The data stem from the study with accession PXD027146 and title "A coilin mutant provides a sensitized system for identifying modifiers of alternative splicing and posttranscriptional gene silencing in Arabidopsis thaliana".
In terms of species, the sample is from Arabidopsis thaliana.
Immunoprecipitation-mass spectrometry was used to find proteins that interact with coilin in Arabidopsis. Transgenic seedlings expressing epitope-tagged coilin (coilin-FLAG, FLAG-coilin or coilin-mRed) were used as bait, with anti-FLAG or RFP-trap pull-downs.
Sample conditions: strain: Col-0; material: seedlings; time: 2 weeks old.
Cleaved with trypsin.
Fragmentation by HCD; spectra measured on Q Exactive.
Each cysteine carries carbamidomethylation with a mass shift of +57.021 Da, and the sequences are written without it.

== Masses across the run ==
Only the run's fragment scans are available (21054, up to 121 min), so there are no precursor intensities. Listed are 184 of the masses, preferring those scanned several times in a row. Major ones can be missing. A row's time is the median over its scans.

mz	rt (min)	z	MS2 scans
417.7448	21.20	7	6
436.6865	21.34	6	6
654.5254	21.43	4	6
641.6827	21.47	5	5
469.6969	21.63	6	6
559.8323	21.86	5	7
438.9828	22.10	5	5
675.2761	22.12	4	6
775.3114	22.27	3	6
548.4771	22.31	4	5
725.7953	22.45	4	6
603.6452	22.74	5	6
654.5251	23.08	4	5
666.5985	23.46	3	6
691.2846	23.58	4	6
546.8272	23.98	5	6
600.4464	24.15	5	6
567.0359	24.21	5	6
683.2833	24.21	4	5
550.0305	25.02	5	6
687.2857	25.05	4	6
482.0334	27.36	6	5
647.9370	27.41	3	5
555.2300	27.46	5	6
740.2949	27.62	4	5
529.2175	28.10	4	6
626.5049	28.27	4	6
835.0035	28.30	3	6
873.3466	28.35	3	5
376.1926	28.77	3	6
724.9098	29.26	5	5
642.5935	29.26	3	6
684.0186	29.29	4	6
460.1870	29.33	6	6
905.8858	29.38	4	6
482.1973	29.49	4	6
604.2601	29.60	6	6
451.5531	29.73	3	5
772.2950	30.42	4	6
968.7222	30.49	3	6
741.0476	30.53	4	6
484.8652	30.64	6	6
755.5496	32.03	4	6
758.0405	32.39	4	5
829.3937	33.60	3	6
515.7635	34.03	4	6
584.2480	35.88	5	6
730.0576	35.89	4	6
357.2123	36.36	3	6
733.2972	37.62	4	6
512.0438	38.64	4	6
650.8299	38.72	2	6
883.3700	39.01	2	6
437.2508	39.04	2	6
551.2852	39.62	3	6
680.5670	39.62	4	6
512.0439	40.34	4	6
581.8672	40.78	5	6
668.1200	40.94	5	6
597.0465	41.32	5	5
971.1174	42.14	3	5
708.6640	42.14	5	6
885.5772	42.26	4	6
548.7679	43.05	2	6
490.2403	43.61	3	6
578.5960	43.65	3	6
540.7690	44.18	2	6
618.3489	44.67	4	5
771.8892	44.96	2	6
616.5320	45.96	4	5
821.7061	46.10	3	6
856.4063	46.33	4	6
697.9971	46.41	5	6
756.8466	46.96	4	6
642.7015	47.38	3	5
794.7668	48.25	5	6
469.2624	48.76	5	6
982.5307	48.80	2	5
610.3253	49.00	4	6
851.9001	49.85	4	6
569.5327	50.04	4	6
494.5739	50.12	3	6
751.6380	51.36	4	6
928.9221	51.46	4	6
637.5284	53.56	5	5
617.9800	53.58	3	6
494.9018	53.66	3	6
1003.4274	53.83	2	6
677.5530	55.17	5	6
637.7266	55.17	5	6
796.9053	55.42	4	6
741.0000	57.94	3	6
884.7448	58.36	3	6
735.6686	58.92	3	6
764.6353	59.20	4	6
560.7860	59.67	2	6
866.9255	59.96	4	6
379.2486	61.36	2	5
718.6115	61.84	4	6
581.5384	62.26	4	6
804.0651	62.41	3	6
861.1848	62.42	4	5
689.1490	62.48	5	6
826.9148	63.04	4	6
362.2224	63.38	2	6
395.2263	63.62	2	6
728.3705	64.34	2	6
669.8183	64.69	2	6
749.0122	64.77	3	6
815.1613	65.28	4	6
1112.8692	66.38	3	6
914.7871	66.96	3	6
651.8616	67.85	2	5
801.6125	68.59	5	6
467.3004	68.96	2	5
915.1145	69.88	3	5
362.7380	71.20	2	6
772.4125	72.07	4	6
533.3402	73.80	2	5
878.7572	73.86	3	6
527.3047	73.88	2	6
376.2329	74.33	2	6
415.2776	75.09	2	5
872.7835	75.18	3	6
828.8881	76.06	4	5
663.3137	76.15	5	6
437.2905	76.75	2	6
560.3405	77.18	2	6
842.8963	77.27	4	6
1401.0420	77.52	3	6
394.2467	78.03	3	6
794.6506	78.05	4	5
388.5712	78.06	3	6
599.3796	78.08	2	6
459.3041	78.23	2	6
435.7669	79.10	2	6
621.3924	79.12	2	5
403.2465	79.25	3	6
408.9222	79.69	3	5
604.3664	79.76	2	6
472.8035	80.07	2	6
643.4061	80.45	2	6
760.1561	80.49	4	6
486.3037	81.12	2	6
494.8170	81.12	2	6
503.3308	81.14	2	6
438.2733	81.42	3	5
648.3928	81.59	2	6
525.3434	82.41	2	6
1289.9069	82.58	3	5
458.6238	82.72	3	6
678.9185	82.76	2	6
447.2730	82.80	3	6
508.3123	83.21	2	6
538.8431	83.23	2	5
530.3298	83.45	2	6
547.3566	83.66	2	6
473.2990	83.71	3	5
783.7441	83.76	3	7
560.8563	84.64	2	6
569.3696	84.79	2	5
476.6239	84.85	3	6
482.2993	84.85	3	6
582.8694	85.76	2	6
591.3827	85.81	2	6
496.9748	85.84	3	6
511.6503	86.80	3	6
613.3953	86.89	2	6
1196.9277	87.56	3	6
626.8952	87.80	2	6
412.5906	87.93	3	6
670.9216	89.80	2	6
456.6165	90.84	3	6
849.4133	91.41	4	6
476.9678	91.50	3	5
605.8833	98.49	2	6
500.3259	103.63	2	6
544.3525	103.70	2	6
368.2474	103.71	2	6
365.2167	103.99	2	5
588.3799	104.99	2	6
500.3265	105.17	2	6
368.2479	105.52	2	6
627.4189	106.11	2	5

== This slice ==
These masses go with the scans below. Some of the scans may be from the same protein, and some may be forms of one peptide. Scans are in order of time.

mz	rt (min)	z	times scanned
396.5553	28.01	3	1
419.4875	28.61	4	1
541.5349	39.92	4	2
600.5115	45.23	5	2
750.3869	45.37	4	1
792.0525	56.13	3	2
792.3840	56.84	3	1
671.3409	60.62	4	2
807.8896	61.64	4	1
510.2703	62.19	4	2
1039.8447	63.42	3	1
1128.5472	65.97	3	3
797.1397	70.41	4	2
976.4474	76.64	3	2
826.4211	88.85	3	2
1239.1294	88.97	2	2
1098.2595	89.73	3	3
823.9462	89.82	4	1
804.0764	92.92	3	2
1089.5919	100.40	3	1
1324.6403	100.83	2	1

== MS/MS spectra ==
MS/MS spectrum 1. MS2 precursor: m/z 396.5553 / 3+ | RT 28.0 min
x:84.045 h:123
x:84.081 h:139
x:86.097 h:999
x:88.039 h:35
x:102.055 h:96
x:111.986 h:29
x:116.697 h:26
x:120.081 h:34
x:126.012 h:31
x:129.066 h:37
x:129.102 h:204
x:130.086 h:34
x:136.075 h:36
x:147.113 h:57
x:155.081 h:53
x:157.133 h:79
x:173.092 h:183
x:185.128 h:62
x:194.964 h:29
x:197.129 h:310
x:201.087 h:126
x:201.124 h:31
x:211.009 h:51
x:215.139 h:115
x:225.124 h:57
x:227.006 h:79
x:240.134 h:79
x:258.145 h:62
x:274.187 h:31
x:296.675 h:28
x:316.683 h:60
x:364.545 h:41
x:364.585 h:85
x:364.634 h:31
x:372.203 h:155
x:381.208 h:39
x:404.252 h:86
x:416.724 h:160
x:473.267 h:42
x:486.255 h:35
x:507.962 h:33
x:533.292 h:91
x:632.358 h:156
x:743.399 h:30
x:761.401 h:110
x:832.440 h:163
Explained peaks:
* 147.113 = y1 +K
* 404.252 = y3 +KE
* 533.292 = y4 +E
* 632.358 = y5 +V
* 316.683 = y5^2+
* 761.401 = y6 +E
* 381.208 = y6^2+
* 832.440 = y7 +A
* 416.724 = y7^2+
* 473.267 = y8^2+ +I
* 129.102 = y1-H2O
* 130.086 = y1-NH3
* 258.145 = y2-H2O
* 743.399 = y6-H2O
* 372.203 = y6-H2O^2+
* 225.124 = b2-H2O
* 102.055 = a1
* 215.139 = a2
* 157.133 = internal IA-CO
* 173.092 = internal AE-CO
* 185.128 = internal IA
* 201.087 = internal AE
* 486.255 = internal EVEK
* 84.045 = imm. E-H2O
* 84.081 = imm. K-NH3
* 86.097 = imm. L/I
Assignment: ELIAEVEKEK [near certain]

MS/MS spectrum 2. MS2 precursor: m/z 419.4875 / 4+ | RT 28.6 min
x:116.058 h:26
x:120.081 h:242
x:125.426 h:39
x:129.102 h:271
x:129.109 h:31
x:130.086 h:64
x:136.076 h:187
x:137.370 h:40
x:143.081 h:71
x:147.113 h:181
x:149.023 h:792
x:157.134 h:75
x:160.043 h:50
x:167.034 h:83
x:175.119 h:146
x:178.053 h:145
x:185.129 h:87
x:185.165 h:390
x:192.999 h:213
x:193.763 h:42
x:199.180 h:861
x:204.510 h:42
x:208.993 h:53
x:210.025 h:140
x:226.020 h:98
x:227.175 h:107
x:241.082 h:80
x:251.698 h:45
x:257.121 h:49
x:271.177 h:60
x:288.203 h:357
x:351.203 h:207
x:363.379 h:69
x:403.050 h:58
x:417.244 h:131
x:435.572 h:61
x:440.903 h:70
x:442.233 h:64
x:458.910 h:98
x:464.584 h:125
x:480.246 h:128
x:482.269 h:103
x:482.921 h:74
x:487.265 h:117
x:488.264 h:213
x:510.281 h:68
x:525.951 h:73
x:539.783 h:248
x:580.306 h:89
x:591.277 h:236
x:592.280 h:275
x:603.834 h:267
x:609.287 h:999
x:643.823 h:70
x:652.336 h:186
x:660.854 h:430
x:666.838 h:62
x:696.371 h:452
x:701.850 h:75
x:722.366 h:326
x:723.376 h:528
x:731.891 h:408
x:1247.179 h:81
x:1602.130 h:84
Explained peaks:
* 175.119 = y1 +R
* 288.203 = y2 +L
* 417.244 = y3 +E
* 580.306 = y4 +Y
* 482.269 = y7^2+ +RNL
* 539.783 = y8^2+ +D
* 603.834 = y9^2+ +K
* 660.854 = y10^2+ +N
* 440.903 = y10^3+
* 696.371 = y11^2+ +A
* 464.584 = y11^3+
* 731.891 = y12^2+ +A
* 488.264 = y12^3+
* 525.951 = y13^3+ +I
* 271.177 = y2-NH3
* 652.336 = y10-NH3^2+
* 723.376 = y12-NH3^2+
* 185.165 = a2
* 136.076 = imm. Y
Assignment: VIAANKDRNLYELR [near certain]

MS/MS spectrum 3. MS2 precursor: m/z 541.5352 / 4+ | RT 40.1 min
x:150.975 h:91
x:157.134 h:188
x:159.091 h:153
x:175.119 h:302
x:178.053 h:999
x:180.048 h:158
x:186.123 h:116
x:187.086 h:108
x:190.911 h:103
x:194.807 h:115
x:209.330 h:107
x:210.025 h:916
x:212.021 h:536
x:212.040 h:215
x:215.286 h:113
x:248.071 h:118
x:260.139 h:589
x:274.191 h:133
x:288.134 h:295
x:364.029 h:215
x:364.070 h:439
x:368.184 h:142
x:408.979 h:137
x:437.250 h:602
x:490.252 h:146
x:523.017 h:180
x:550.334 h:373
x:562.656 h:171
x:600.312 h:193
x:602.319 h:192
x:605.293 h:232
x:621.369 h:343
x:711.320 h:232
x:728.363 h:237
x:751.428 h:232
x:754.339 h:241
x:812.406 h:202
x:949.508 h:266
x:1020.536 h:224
Explained peaks:
* 175.119 = y1 +R
* 274.191 = y2 +V
* 437.250 = y3 +Y
* 550.334 = y4 +L
* 621.369 = y5 +A
* 949.508 = y8 +AQE
* 1020.536 = y9 +A
* 602.319 = y16^3+
* 288.134 = b2 +TW
* 260.139 = a2
* 159.091 = imm. W
Assignment: TWAGKEENVKAAQEALYVR [near certain]

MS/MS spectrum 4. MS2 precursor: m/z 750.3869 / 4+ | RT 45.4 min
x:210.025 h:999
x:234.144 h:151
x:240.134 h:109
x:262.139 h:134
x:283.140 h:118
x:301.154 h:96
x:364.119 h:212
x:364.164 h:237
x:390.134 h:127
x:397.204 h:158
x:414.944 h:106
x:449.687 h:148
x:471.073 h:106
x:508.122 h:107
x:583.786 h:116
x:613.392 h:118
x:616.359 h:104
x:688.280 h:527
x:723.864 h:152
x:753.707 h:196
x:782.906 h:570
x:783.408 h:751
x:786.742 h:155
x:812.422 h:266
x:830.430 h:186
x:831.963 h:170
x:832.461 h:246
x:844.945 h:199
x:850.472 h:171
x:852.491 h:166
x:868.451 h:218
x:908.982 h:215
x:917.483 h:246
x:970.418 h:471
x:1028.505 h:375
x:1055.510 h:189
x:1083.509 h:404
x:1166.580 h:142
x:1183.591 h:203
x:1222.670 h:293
Explained peaks:
* 234.144 = y2 +SK
* 397.204 = y3 +Y
* 1028.505 = y9
* 723.864 = y13^2+
* 844.945 = y15^2+ +IE
* 908.982 = y16^2+ +K
* 688.280 = b6
* 970.418 = b9 +PGQ
* 1083.509 = b10 +I
* 812.422 = b15^2+
* 917.483 = b17^2+ +PI
* 753.707 = b21^3+
* 786.742 = b22^3+ +V
* 830.430 = b23^3+ +M
* 1055.510 = a10
* 283.140 = internal PGQ
Assignment: SREEGEPGQIVKIEAPIHSSNVMLYSK [near certain]

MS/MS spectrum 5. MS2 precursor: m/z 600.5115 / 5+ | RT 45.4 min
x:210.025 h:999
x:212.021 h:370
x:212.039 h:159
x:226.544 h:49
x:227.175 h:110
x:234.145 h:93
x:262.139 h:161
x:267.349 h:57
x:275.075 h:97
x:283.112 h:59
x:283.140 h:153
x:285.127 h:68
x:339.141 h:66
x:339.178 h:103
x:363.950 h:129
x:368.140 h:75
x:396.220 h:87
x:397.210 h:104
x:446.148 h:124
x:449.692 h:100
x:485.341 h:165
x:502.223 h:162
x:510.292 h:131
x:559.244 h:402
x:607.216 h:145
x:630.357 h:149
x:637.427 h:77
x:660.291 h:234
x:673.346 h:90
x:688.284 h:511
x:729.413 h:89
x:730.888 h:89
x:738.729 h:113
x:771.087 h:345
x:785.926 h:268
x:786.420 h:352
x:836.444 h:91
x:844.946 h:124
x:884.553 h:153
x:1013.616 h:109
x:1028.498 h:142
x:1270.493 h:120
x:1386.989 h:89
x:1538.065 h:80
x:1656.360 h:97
The same neutral mass as scan 4, in a different charge state and at about the same time. Recurring here: scan 4's b6, y2, y3, y9 and y15^2+.
Explained peaks:
* 234.145 = y2 +SK
* 397.210 = y3 +Y
* 510.292 = y4 +L
* 1028.498 = y9
* 844.946 = y15^2+
* 738.729 = y20^3+
* 771.087 = y21^3+ +P
* 502.223 = b4
* 559.244 = b5 +G
* 688.284 = b6 +E
* 836.444 = y7-H2O
* 660.291 = a6
* 283.140 = internal PGQ
* 396.220 = internal PGQI
Assignment: SREEGEPGQIVKIEAPIHSSNVMLYSK [very likely]

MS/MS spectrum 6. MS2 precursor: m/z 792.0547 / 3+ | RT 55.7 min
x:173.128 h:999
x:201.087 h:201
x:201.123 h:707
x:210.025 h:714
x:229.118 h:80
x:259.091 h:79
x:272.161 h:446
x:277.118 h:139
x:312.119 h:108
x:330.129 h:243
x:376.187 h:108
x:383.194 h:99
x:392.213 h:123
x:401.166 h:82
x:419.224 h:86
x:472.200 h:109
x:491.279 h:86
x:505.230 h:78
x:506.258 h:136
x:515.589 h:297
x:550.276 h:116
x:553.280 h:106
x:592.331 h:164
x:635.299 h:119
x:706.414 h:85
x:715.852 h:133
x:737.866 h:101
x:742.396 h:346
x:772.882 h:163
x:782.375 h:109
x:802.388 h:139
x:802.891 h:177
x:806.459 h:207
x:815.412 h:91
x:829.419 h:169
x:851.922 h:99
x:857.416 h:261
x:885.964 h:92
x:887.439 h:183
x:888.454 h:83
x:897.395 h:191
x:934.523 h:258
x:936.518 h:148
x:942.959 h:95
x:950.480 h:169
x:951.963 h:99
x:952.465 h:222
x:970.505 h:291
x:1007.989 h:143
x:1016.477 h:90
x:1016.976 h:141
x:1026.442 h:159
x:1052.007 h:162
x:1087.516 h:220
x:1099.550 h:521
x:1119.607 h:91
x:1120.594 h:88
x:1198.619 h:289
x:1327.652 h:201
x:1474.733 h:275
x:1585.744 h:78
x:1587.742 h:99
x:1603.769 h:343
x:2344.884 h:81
Explained peaks:
* 742.396 = y6
* 857.416 = y7 +D
* 970.505 = y8 +I
* 1099.550 = y9 +E
* 550.276 = y9^2+
* 1198.619 = y10 +V
* 1327.652 = y11 +E
* 1474.733 = y12 +F
* 737.866 = y12^2+
* 1603.769 = y13 +E
* 802.388 = y13^2+
* 851.922 = y14^2+ +V
* 887.439 = y15^2+ +A
* 951.963 = y16^2+ +E
* 1016.477 = y17^2+ +E
* 1052.007 = y18^2+ +A
* 1087.516 = y19^2+ +A
* 201.123 = b2 +SL
* 272.161 = b3 +A
* 1585.744 = y13-H2O
* 942.959 = y16-H2O^2+
* 173.128 = a2
* 201.087 = internal AE
* 229.118 = internal VE
* 259.091 = internal EE
* 277.118 = internal EF
* 312.119 = internal AEE-H2O
* 330.129 = internal AEE
* 376.187 = internal VEF
* 401.166 = internal AAEE
* 472.200 = internal EIDN
* 505.230 = internal VEFE
* 802.891 = y13^2+ iso1
* 952.465 = y16^2+ iso1
* 1016.976 = y17^2+ iso1
Assignment: SLAAEEAVEFEVEIDNNNRPK [near certain]
Further peaks fit a co-eluting peptide: MRLEKEIETYHNLLEGGQEDFESSGAGK, 4+, precursor 792.63. Ions: y5 419.224, y6 506.258, y7 635.299, y9 897.395, y10 1026.442

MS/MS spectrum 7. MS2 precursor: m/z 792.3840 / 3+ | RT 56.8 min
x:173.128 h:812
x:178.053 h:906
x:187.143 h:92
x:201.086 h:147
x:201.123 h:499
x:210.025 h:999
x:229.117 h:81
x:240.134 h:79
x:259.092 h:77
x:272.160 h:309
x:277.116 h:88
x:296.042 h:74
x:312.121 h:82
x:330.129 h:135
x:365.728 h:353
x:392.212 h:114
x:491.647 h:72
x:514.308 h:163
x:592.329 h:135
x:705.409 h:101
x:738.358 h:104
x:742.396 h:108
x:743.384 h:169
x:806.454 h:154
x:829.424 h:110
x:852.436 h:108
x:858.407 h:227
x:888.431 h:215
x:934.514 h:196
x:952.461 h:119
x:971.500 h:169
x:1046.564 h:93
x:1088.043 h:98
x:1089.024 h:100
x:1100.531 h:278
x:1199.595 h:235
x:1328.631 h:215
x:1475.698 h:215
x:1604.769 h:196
Relative to scan 6, this peptide measures about 0.99 Da heavier. The peaks in common include that scan's b2 and b3. Moved by the same mass: scan 6's y6 to 743.384, y7 to 858.407, y8 to 971.500, y9 to 1100.531, y10 to 1199.595.
Explained peaks:
* 514.308 = y4
* 743.384 = y6 +NN(deam)
* 858.407 = y7 +D
* 971.500 = y8 +I
* 1100.531 = y9 +E
* 1199.595 = y10 +V
* 1328.631 = y11 +E
* 1475.698 = y12 +F
* 738.358 = y12^2+
* 1604.769 = y13 +E
* 952.461 = y16^2+ +EAV
* 201.123 = b2 +SL
* 272.160 = b3 +A
* 173.128 = a2
* 201.086 = internal AE
* 229.117 = internal VE
* 259.092 = internal EE
* 277.116 = internal EF
* 312.121 = internal AEE-H2O
* 330.129 = internal AEE
Assignment: SLAAEEAVEFEVEIDNN(deam)NRPK [very likely]; alternatively SLAAEEAVEFEVEIDN(deam)NNRPK [long shot]
The fragments leave the site open.

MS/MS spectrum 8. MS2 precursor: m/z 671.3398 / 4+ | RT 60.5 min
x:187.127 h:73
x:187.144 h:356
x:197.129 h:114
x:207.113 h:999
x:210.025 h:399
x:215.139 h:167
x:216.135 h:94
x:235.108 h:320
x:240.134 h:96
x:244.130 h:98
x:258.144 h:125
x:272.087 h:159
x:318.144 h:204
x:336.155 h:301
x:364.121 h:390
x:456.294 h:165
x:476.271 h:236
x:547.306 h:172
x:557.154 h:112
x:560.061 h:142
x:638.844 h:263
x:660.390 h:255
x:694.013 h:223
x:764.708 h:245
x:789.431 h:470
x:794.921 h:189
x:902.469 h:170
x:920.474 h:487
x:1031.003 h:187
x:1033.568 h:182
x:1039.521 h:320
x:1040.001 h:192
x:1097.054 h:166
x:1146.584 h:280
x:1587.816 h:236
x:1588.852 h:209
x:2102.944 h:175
Explained peaks:
* 476.271 = y4
* 547.306 = y5 +A
* 660.390 = y6 +I
* 789.431 = y7 +E
* 920.474 = y8 +M
* 1033.568 = y9 +I
* 638.844 = y11^2+ +DK
* 1587.816 = y14 +PVD
* 1039.521 = y18^2+
* 1146.584 = y20^2+ +TI
* 764.708 = y20^3+
* 244.130 = b3 +GVS
* 258.144 = y2-H2O
* 902.469 = y8-H2O
* 1031.003 = y18-NH3^2+
* 216.135 = a3
* 187.144 = internal TI-CO
* 197.129 = internal PV
* 207.113 = internal SF-CO
* 215.139 = internal TI
* 235.108 = internal SF
* 318.144 = internal SFT-H2O
* 336.155 = internal SFT
Assignment: GVSFTIDCSKPVDDKIMEIASLEK [very likely]

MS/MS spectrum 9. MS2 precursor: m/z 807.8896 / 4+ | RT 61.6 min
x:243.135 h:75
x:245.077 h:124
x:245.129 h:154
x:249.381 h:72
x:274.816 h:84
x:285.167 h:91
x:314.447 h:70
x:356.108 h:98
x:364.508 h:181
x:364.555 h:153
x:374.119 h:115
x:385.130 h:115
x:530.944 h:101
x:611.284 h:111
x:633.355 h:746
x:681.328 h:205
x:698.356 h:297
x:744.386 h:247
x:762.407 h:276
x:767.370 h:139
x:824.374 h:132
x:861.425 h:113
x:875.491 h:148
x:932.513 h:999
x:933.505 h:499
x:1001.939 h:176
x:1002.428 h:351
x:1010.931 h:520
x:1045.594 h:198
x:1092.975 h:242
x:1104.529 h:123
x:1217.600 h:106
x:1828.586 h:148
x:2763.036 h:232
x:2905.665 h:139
Explained peaks:
* 633.355 = y5
* 762.407 = y6 +E
* 875.491 = y7 +I
* 932.513 = y8 +G
* 1045.594 = y9 +L
* 285.167 = b2 +QR
* 698.356 = b6
* 861.425 = b7 +Y
* 1104.529 = b9 +KD
* 824.374 = b14^2+
* 1010.931 = b17^2+ +EED
* 744.386 = y6-H2O
* 681.328 = b6-NH3
* 1001.939 = b17-H2O^2+
* 1002.428 = b17-NH3^2+
* 243.135 = internal IE
* 245.077 = internal ED
* 245.129 = internal PF
* 356.108 = internal EDE-H2O
* 374.119 = internal EDE
Assignment: QRQGLDYKDIDAEDEEDYLGIEPFIEK [very likely]

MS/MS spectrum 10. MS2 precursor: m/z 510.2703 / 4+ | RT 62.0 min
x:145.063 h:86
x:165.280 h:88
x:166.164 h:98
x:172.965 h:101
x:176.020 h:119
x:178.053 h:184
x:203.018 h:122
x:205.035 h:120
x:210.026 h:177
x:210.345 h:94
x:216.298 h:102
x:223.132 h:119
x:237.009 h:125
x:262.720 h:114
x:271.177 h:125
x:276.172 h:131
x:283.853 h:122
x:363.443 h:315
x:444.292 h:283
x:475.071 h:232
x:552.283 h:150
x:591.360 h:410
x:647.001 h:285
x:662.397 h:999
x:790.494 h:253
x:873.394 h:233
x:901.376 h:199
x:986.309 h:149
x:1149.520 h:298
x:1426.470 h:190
Explained peaks:
* 444.292 = y4
* 591.360 = y5 +F
* 662.397 = y6 +A
* 790.494 = y7 +K
* 647.001 = y16^3+
* 271.177 = y2-NH3
Assignment: VTERELEDEFKAFGVLR [very likely]

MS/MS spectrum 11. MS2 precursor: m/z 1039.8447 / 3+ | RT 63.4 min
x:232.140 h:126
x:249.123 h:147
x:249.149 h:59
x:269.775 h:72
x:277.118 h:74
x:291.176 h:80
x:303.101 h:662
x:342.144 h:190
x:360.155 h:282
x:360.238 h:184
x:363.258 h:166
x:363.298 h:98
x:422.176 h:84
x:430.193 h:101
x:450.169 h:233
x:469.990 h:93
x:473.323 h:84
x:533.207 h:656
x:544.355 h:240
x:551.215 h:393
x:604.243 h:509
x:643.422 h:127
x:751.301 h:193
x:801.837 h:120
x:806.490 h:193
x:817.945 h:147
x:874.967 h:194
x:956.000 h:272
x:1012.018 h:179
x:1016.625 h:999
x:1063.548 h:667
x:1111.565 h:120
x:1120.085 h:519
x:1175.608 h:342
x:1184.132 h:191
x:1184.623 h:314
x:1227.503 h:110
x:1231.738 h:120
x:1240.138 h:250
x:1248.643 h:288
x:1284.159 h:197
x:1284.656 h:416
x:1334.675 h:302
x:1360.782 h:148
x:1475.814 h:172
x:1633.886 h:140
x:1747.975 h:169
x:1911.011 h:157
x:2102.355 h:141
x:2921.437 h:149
Explained peaks:
* 232.140 = y2 +GR
* 360.238 = y3 +K
* 473.323 = y4 +I
* 544.355 = y5 +A
* 643.422 = y6 +V
* 806.490 = y7 +Y
* 1016.625 = y9 +PI
* 1231.738 = y11 +SK
* 1360.782 = y12 +E
* 1475.814 = y13 +D
* 1633.886 = y15 +GT
* 1911.011 = y17 +YN
* 956.000 = y17^2+
* 1063.548 = y19^2+ +SQ
* 1120.085 = y20^2+ +L
* 1184.132 = y21^2+ +Q
* 1248.643 = y22^2+ +E
* 1284.159 = y23^2+ +A
* 1334.675 = y24^2+ +T
* 303.101 = b2 +(ac)-ME
* 450.169 = b3 +F
* 551.215 = b4 +T
* 751.301 = b6 +AE
* 1111.565 = y20-NH3^2+
* 1175.608 = y21-NH3^2+
* 1240.138 = y22-NH3^2+
* 533.207 = b4-H2O
* 604.243 = b5-H2O
* 422.176 = a3
* 249.123 = internal FT
* 277.118 = internal EF
* 430.193 = internal TAEQ
* 1284.656 = y23^2+ iso1
Assignment: (ac)-MEFTAEQLSQYNGTDESKPIYVAIKGR [near certain]

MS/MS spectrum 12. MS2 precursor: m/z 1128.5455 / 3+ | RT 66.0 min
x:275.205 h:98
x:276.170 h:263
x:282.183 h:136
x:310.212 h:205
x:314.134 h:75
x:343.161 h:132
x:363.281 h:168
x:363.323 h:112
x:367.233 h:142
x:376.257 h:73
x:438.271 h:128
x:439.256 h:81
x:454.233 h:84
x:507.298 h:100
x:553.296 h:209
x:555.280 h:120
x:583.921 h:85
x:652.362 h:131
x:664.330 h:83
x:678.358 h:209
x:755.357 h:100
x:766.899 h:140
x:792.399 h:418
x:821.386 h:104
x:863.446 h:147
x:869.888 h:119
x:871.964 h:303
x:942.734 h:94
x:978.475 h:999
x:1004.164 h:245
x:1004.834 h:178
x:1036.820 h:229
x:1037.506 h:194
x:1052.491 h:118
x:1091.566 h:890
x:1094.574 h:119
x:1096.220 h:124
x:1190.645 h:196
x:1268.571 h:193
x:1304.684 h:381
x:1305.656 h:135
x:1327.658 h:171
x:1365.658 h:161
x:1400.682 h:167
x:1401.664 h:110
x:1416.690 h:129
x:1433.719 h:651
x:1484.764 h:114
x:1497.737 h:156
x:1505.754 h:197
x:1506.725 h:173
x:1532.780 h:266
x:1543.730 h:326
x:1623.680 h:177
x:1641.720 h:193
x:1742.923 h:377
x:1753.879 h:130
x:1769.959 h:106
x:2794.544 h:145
Explained peaks: -
Assignment: not identified

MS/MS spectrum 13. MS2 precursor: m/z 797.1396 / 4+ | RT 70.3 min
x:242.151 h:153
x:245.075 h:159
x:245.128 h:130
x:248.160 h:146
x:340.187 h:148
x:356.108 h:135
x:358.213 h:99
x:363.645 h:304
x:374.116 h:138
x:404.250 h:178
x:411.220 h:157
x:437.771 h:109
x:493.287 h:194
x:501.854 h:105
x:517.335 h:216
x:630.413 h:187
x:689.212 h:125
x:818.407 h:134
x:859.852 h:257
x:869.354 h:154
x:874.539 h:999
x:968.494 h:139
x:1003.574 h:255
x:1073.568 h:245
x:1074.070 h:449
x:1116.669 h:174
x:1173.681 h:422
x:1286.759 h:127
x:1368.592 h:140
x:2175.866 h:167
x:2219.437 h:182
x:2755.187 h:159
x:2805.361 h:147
Explained peaks:
* 517.335 = y4
* 630.413 = y5 +I
* 874.539 = y7 +PF
* 437.771 = y7^2+
* 1003.574 = y8 +E
* 1116.669 = y9 +I
* 1173.681 = y10 +G
* 1286.759 = y11 +L
* 493.287 = y8-H2O^2+
* 859.852 = b15-H2O^2+
* 245.075 = internal ED
* 245.128 = internal PF
* 340.187 = internal IEP
* 356.108 = internal EDE-H2O
* 358.213 = internal PFI
* 374.116 = internal EDE
Assignment: QGLDYKDIDAEDEEDYLGIEPFIEKLK [very likely]

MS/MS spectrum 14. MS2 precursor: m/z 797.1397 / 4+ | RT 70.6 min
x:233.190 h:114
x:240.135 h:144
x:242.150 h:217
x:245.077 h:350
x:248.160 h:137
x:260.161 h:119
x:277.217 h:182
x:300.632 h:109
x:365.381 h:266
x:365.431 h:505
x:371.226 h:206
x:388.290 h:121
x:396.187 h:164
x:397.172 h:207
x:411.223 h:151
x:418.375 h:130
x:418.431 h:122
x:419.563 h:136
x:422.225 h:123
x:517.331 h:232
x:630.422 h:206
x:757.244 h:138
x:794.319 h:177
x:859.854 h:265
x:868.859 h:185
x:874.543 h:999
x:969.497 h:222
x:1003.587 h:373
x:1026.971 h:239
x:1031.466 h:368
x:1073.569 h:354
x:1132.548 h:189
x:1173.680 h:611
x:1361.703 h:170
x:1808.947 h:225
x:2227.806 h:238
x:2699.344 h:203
The same precursor as scan 13 and at about the same time. Shared peaks include scan 13's y4, y5, y7, y8 and y10.
Explained peaks:
* 388.290 = y3 +KLK
* 517.331 = y4 +E
* 630.422 = y5 +I
* 874.543 = y7 +PF
* 1003.587 = y8 +E
* 1173.680 = y10 +GI
* 969.497 = y16^2+
* 868.859 = b15^2+
* 396.187 = b4-H2O
* 397.172 = b4-NH3
* 1031.466 = b9-NH3
* 859.854 = b15-H2O^2+
* 245.077 = internal ED
* 371.226 = internal IEK
Assignment: QGLDYKDIDAEDEEDYLGIEPFIEKLK [very likely]

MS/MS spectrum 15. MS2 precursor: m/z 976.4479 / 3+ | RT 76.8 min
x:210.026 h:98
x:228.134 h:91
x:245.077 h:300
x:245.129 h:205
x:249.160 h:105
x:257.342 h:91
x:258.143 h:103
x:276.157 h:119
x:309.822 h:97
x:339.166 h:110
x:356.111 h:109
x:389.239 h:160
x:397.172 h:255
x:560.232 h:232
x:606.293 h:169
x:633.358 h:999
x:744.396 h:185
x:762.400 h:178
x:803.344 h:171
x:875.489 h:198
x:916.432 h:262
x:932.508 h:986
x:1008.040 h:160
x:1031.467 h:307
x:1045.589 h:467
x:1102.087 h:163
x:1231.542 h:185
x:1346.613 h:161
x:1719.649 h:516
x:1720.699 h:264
Against scan 9, this peptide measures about 301.21 Da lighter. The peaks in common include that scan's y5, y6, y7, y8 and y9.
Explained peaks:
* 276.157 = y2 +EK
* 389.239 = y3 +I
* 633.358 = y5 +PF
* 762.400 = y6 +E
* 875.489 = y7 +I
* 932.508 = y8 +G
* 1045.589 = y9 +L
* 397.172 = b4
* 560.232 = b5 +Y
* 803.344 = b7 +KD
* 916.432 = b8 +I
* 1031.467 = b9 +D
* 1231.542 = b11 +AE
* 258.143 = y2-H2O
* 744.396 = y6-H2O
* 245.077 = internal ED
* 245.129 = internal PF
Assignment: (pyro)-QGLDYKDIDAEDEEDYLGIEPFIEK [near certain]

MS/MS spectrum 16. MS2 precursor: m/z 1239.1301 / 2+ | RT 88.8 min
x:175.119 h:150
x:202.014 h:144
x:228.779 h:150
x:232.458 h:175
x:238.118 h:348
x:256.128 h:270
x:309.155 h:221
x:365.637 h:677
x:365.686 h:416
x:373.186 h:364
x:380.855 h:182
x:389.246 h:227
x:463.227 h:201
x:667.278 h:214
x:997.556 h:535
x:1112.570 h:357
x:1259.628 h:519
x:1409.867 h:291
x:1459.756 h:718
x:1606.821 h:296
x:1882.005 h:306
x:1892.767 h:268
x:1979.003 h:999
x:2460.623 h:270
Explained peaks:
* 175.119 = y1 +R
* 389.246 = y3 +LT
* 1112.570 = y9
* 1259.628 = y10 +F
* 1459.756 = y12 +TV
* 1606.821 = y13 +F
* 1979.003 = y16 +PFQ
* 238.118 = internal PAS-H2O
* 256.128 = internal PAS
* 373.186 = internal PFQ
Assignment: TAPASAPFQFTVFDFYNAILTR [very likely]

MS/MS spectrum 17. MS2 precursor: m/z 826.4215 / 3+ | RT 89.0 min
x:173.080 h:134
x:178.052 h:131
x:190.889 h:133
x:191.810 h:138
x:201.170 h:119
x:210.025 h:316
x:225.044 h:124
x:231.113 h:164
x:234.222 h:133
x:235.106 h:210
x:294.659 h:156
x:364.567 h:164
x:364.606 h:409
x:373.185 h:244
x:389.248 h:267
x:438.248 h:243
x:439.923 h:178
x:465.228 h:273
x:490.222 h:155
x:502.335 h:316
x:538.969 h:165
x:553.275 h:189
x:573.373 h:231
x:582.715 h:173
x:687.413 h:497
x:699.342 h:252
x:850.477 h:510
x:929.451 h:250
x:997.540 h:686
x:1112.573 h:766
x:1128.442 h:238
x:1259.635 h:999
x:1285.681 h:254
Same neutral mass as scan 16, in a different charge state and at about the same time. The peaks in common include scan 16's y3, y9 and y10.
Explained peaks:
* 389.248 = y3 +LTR
* 502.335 = y4 +I
* 573.373 = y5 +A
* 687.413 = y6 +N
* 850.477 = y7 +Y
* 997.540 = y8 +F
* 1112.573 = y9 +D
* 1259.635 = y10 +F
* 373.185 = internal PFQ
Assignment: TAPASAPFQFTVFDFYNAILTR [very likely]

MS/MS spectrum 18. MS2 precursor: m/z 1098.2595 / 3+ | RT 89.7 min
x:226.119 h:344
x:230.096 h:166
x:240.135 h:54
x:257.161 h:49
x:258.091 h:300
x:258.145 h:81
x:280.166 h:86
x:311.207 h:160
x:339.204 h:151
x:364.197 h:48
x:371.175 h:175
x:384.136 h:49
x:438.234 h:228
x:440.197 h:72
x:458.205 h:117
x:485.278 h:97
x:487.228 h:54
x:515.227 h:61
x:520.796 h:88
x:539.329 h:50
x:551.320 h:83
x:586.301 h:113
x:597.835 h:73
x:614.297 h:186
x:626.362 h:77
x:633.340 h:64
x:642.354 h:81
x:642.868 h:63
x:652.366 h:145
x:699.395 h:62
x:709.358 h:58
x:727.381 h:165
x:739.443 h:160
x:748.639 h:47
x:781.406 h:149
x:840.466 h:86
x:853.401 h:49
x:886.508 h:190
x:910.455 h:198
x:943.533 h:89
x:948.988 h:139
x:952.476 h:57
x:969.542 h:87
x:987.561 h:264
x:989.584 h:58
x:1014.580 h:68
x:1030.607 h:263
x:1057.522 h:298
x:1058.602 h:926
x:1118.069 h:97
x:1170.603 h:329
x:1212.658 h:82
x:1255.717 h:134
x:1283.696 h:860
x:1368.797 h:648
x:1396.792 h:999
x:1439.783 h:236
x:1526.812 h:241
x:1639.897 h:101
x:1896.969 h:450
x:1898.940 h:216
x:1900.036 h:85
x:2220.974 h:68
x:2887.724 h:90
Explained peaks:
* 438.234 = y3 +YQK
* 551.320 = y4 +L
* 652.366 = y5 +T
* 781.406 = y6 +E
* 910.455 = y7 +E
* 1057.522 = y8 +F
* 1170.603 = y9 +L
* 1439.783 = y12 +GVI
* 1526.812 = y13 +S
* 1639.897 = y14 +L
* 1896.969 = y16 +PC
* 948.988 = y16^2+
* 1118.069 = y20^2+
* 626.362 = b5
* 739.443 = b6 +L
* 886.508 = b7 +F
* 987.561 = b8 +T
* 1058.602 = b9 +A
* 1212.658 = b11 +PG
* 1283.696 = b12 +A
* 642.354 = b12^2+
* 1396.792 = b13 +L
* 257.161 = y2-H2O
* 258.145 = y2-NH3
* 633.340 = y10-H2O^2+
* 969.542 = b8-H2O
* 485.278 = b8-H2O^2+
* 520.796 = b9-H2O^2+
* 597.835 = b11-H2O^2+
* 1030.607 = a9
* 1255.717 = a12
* 1368.797 = a13
* 226.119 = internal APG
* 230.096 = internal PC-CO
* 258.091 = internal PC
* 339.204 = internal PGAL
* 371.175 = internal LPC
* 458.205 = internal PCLS
* 515.227 = internal PCLSG
* 614.297 = internal PCLSGV
Assignment: NLRELLFTAPGALPCLSGVILFEETLYQK [near certain]

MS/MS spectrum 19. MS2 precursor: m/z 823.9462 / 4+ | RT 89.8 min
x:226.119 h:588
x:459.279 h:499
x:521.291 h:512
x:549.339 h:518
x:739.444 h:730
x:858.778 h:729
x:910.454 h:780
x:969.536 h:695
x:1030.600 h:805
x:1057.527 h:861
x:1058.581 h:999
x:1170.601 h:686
The same neutral mass as scan 18, in a different charge state and at about the same time. Shared peaks include scan 18's b6, b9, y7, y8 and y9.
Explained peaks:
* 910.454 = y7
* 1057.527 = y8 +F
* 1170.601 = y9 +L
* 739.444 = b6
* 1058.581 = b9 +FTA
* 969.536 = b8-H2O
* 521.291 = b9-NH3^2+
* 1030.600 = a9
* 226.119 = internal APG
Assignment: NLRELLFTAPGALPCLSGVILFEETLYQK [toss-up]

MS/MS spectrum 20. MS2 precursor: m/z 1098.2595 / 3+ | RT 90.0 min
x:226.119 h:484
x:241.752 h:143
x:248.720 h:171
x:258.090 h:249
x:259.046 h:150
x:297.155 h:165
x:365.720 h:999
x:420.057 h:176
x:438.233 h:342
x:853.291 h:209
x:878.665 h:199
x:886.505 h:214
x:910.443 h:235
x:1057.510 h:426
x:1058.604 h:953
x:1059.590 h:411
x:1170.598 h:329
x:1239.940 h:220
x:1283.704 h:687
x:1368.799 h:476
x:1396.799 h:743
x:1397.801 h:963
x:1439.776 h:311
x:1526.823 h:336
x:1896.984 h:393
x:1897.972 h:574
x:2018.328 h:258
The same precursor as scan 18 and at about the same time. Shared peaks include that scan's b13, y3, y7, y8, y9, y12, y13 and y16.
Explained peaks:
* 438.233 = y3 +YQK
* 910.443 = y7
* 1057.510 = y8 +F
* 1170.598 = y9 +L
* 1439.776 = y12 +GVI
* 1526.823 = y13 +S
* 1896.984 = y16 +PCL
* 886.505 = b7
* 1058.604 = b9 +TA
* 1283.704 = b12 +PGA
* 1396.799 = b13 +L
* 1368.799 = a13
* 226.119 = internal APG
* 258.090 = internal PC
* 297.155 = internal APGA
* 1397.801 = b13 iso1
* 1897.972 = y16 iso1
Assignment: NLRELLFTAPGALPCLSGVILFEETLYQK [very likely]

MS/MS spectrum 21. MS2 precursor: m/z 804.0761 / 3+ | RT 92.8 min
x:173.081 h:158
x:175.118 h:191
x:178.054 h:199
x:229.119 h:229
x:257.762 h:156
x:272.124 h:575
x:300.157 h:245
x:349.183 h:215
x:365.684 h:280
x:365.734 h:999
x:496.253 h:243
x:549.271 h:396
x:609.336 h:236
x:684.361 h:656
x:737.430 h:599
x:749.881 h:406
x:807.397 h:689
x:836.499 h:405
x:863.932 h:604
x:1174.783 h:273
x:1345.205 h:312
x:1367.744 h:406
Explained peaks:
* 175.118 = y1 +R
* 349.183 = y3 +SS
* 496.253 = y4 +F
* 609.336 = y5 +L
* 737.430 = y6 +K
* 836.499 = y7 +V
* 749.881 = y13^2+
* 807.397 = y14^2+ +D
* 863.932 = y15^2+ +L
* 272.124 = b3 +GVD
* 684.361 = b7
* 229.119 = internal DL
* 300.157 = internal LDA
Assignment: GVDLDALLDMSTDDLVKLFSSR [very likely]

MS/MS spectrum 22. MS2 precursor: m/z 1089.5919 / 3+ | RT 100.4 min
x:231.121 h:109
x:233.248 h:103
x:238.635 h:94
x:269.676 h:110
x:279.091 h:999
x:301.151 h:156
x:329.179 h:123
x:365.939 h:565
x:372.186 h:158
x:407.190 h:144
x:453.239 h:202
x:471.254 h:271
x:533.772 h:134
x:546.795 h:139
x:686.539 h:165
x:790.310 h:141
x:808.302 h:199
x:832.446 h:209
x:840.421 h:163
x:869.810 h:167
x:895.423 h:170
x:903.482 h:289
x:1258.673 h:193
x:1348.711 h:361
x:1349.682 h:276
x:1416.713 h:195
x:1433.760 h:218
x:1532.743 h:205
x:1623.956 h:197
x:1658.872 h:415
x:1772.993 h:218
Explained peaks:
* 832.446 = y8
* 903.482 = y9 +A
* 1658.872 = y16
* 1348.711 = y25^2+
* 1433.760 = y27^2+ +AV
* 329.179 = b4
* 471.254 = b6 +AA
* 1258.673 = y24-NH3^2+
* 453.239 = b6-H2O
* 407.190 = internal YTAA
Assignment: VGATAAVYTAAILEYLTAEVLELAGNASKDLK isolated at M+1 [toss-up]

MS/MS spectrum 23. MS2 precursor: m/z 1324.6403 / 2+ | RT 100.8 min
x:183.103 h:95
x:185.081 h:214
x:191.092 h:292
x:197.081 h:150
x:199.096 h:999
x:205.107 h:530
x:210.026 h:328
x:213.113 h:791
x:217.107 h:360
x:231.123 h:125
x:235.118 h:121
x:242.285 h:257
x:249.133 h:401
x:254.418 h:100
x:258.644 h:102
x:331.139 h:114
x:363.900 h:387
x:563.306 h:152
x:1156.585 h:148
Explained peaks: -
Assignment: unidentified

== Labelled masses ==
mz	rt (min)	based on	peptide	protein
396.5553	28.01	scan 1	ELIAEVEKEK	S5 DRBM domain-containing protein (A0A178WD24)
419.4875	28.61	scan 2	VIAANKDRNLYELR	RPL22B (or a close relative)
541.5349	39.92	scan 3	TWAGKEENVKAAQEALYVR	FBA8
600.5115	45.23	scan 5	SREEGEPGQIVKIEAPIHSSNVMLYSK	RPL24
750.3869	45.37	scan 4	SREEGEPGQIVKIEAPIHSSNVMLYSK	RPL24
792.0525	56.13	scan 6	SLAAEEAVEFEVEIDNNNRPK	CSP2
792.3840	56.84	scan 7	SLAAEEAVEFEVEIDNN(deam)NRPK (site uncertain)	CSP2
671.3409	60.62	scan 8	GVSFTIDCSKPVDDKIMEIASLEK	RPL22B (or a close relative)
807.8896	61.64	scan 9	QRQGLDYKDIDAEDEEDYLGIEPFIEK	S5 DRBM domain-containing protein (A0A178WD24)
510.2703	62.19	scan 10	VTERELEDEFKAFGVLR	RSZ21
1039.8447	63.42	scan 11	(ac)-MEFTAEQLSQYNGTDESKPIYVAIKGR	MP3
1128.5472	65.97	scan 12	unknown	-
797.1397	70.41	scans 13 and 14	QGLDYKDIDAEDEEDYLGIEPFIEKLK	S5 DRBM domain-containing protein (A0A178WD24)
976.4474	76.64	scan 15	(pyro)-QGLDYKDIDAEDEEDYLGIEPFIEK	S5 DRBM domain-containing protein (A0A178WD24)
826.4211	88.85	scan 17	TAPASAPFQFTVFDFYNAILTR	GLL23
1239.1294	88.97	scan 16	TAPASAPFQFTVFDFYNAILTR	GLL23
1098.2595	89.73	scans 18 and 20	NLRELLFTAPGALPCLSGVILFEETLYQK	FBA8
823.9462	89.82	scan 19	NLRELLFTAPGALPCLSGVILFEETLYQK (uncertain)	FBA8, if the peptide is right
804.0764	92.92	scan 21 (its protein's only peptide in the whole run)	GVDLDALLDMSTDDLVKLFSSR	RPS15A (or a close relative) (rests on one peptide)
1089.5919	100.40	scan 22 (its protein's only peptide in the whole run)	VGATAAVYTAAILEYLTAEVLELAGNASKDLK isolated at M+1 (uncertain)	At1g52740, if the peptide is right (rests on one peptide)
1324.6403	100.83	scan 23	unknown	-

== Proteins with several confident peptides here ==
- Scans 1, 9, 13, 14 and 15: 4 peptides of S5 DRBM domain-containing protein (At1g64880, A0A178WD24). These scans cover residues 82-91 and 99-127 of its 515 residues.
- Scans 2 and 8: 2 peptides of Large ribosomal subunit protein eL22z (RPL22B, Q9M9W1). These scans cover residues 15-38 and 98-111 of its 124 residues. Each could also come from a close relative.
- Scans 3, 18 and 20: 2 peptides of Fructose-bisphosphate aldolase 8, cytosolic (FBA8, Q9LF98). These scans cover residues 54-82 and 307-325 of its 358 residues. Scan 19 may belong here too.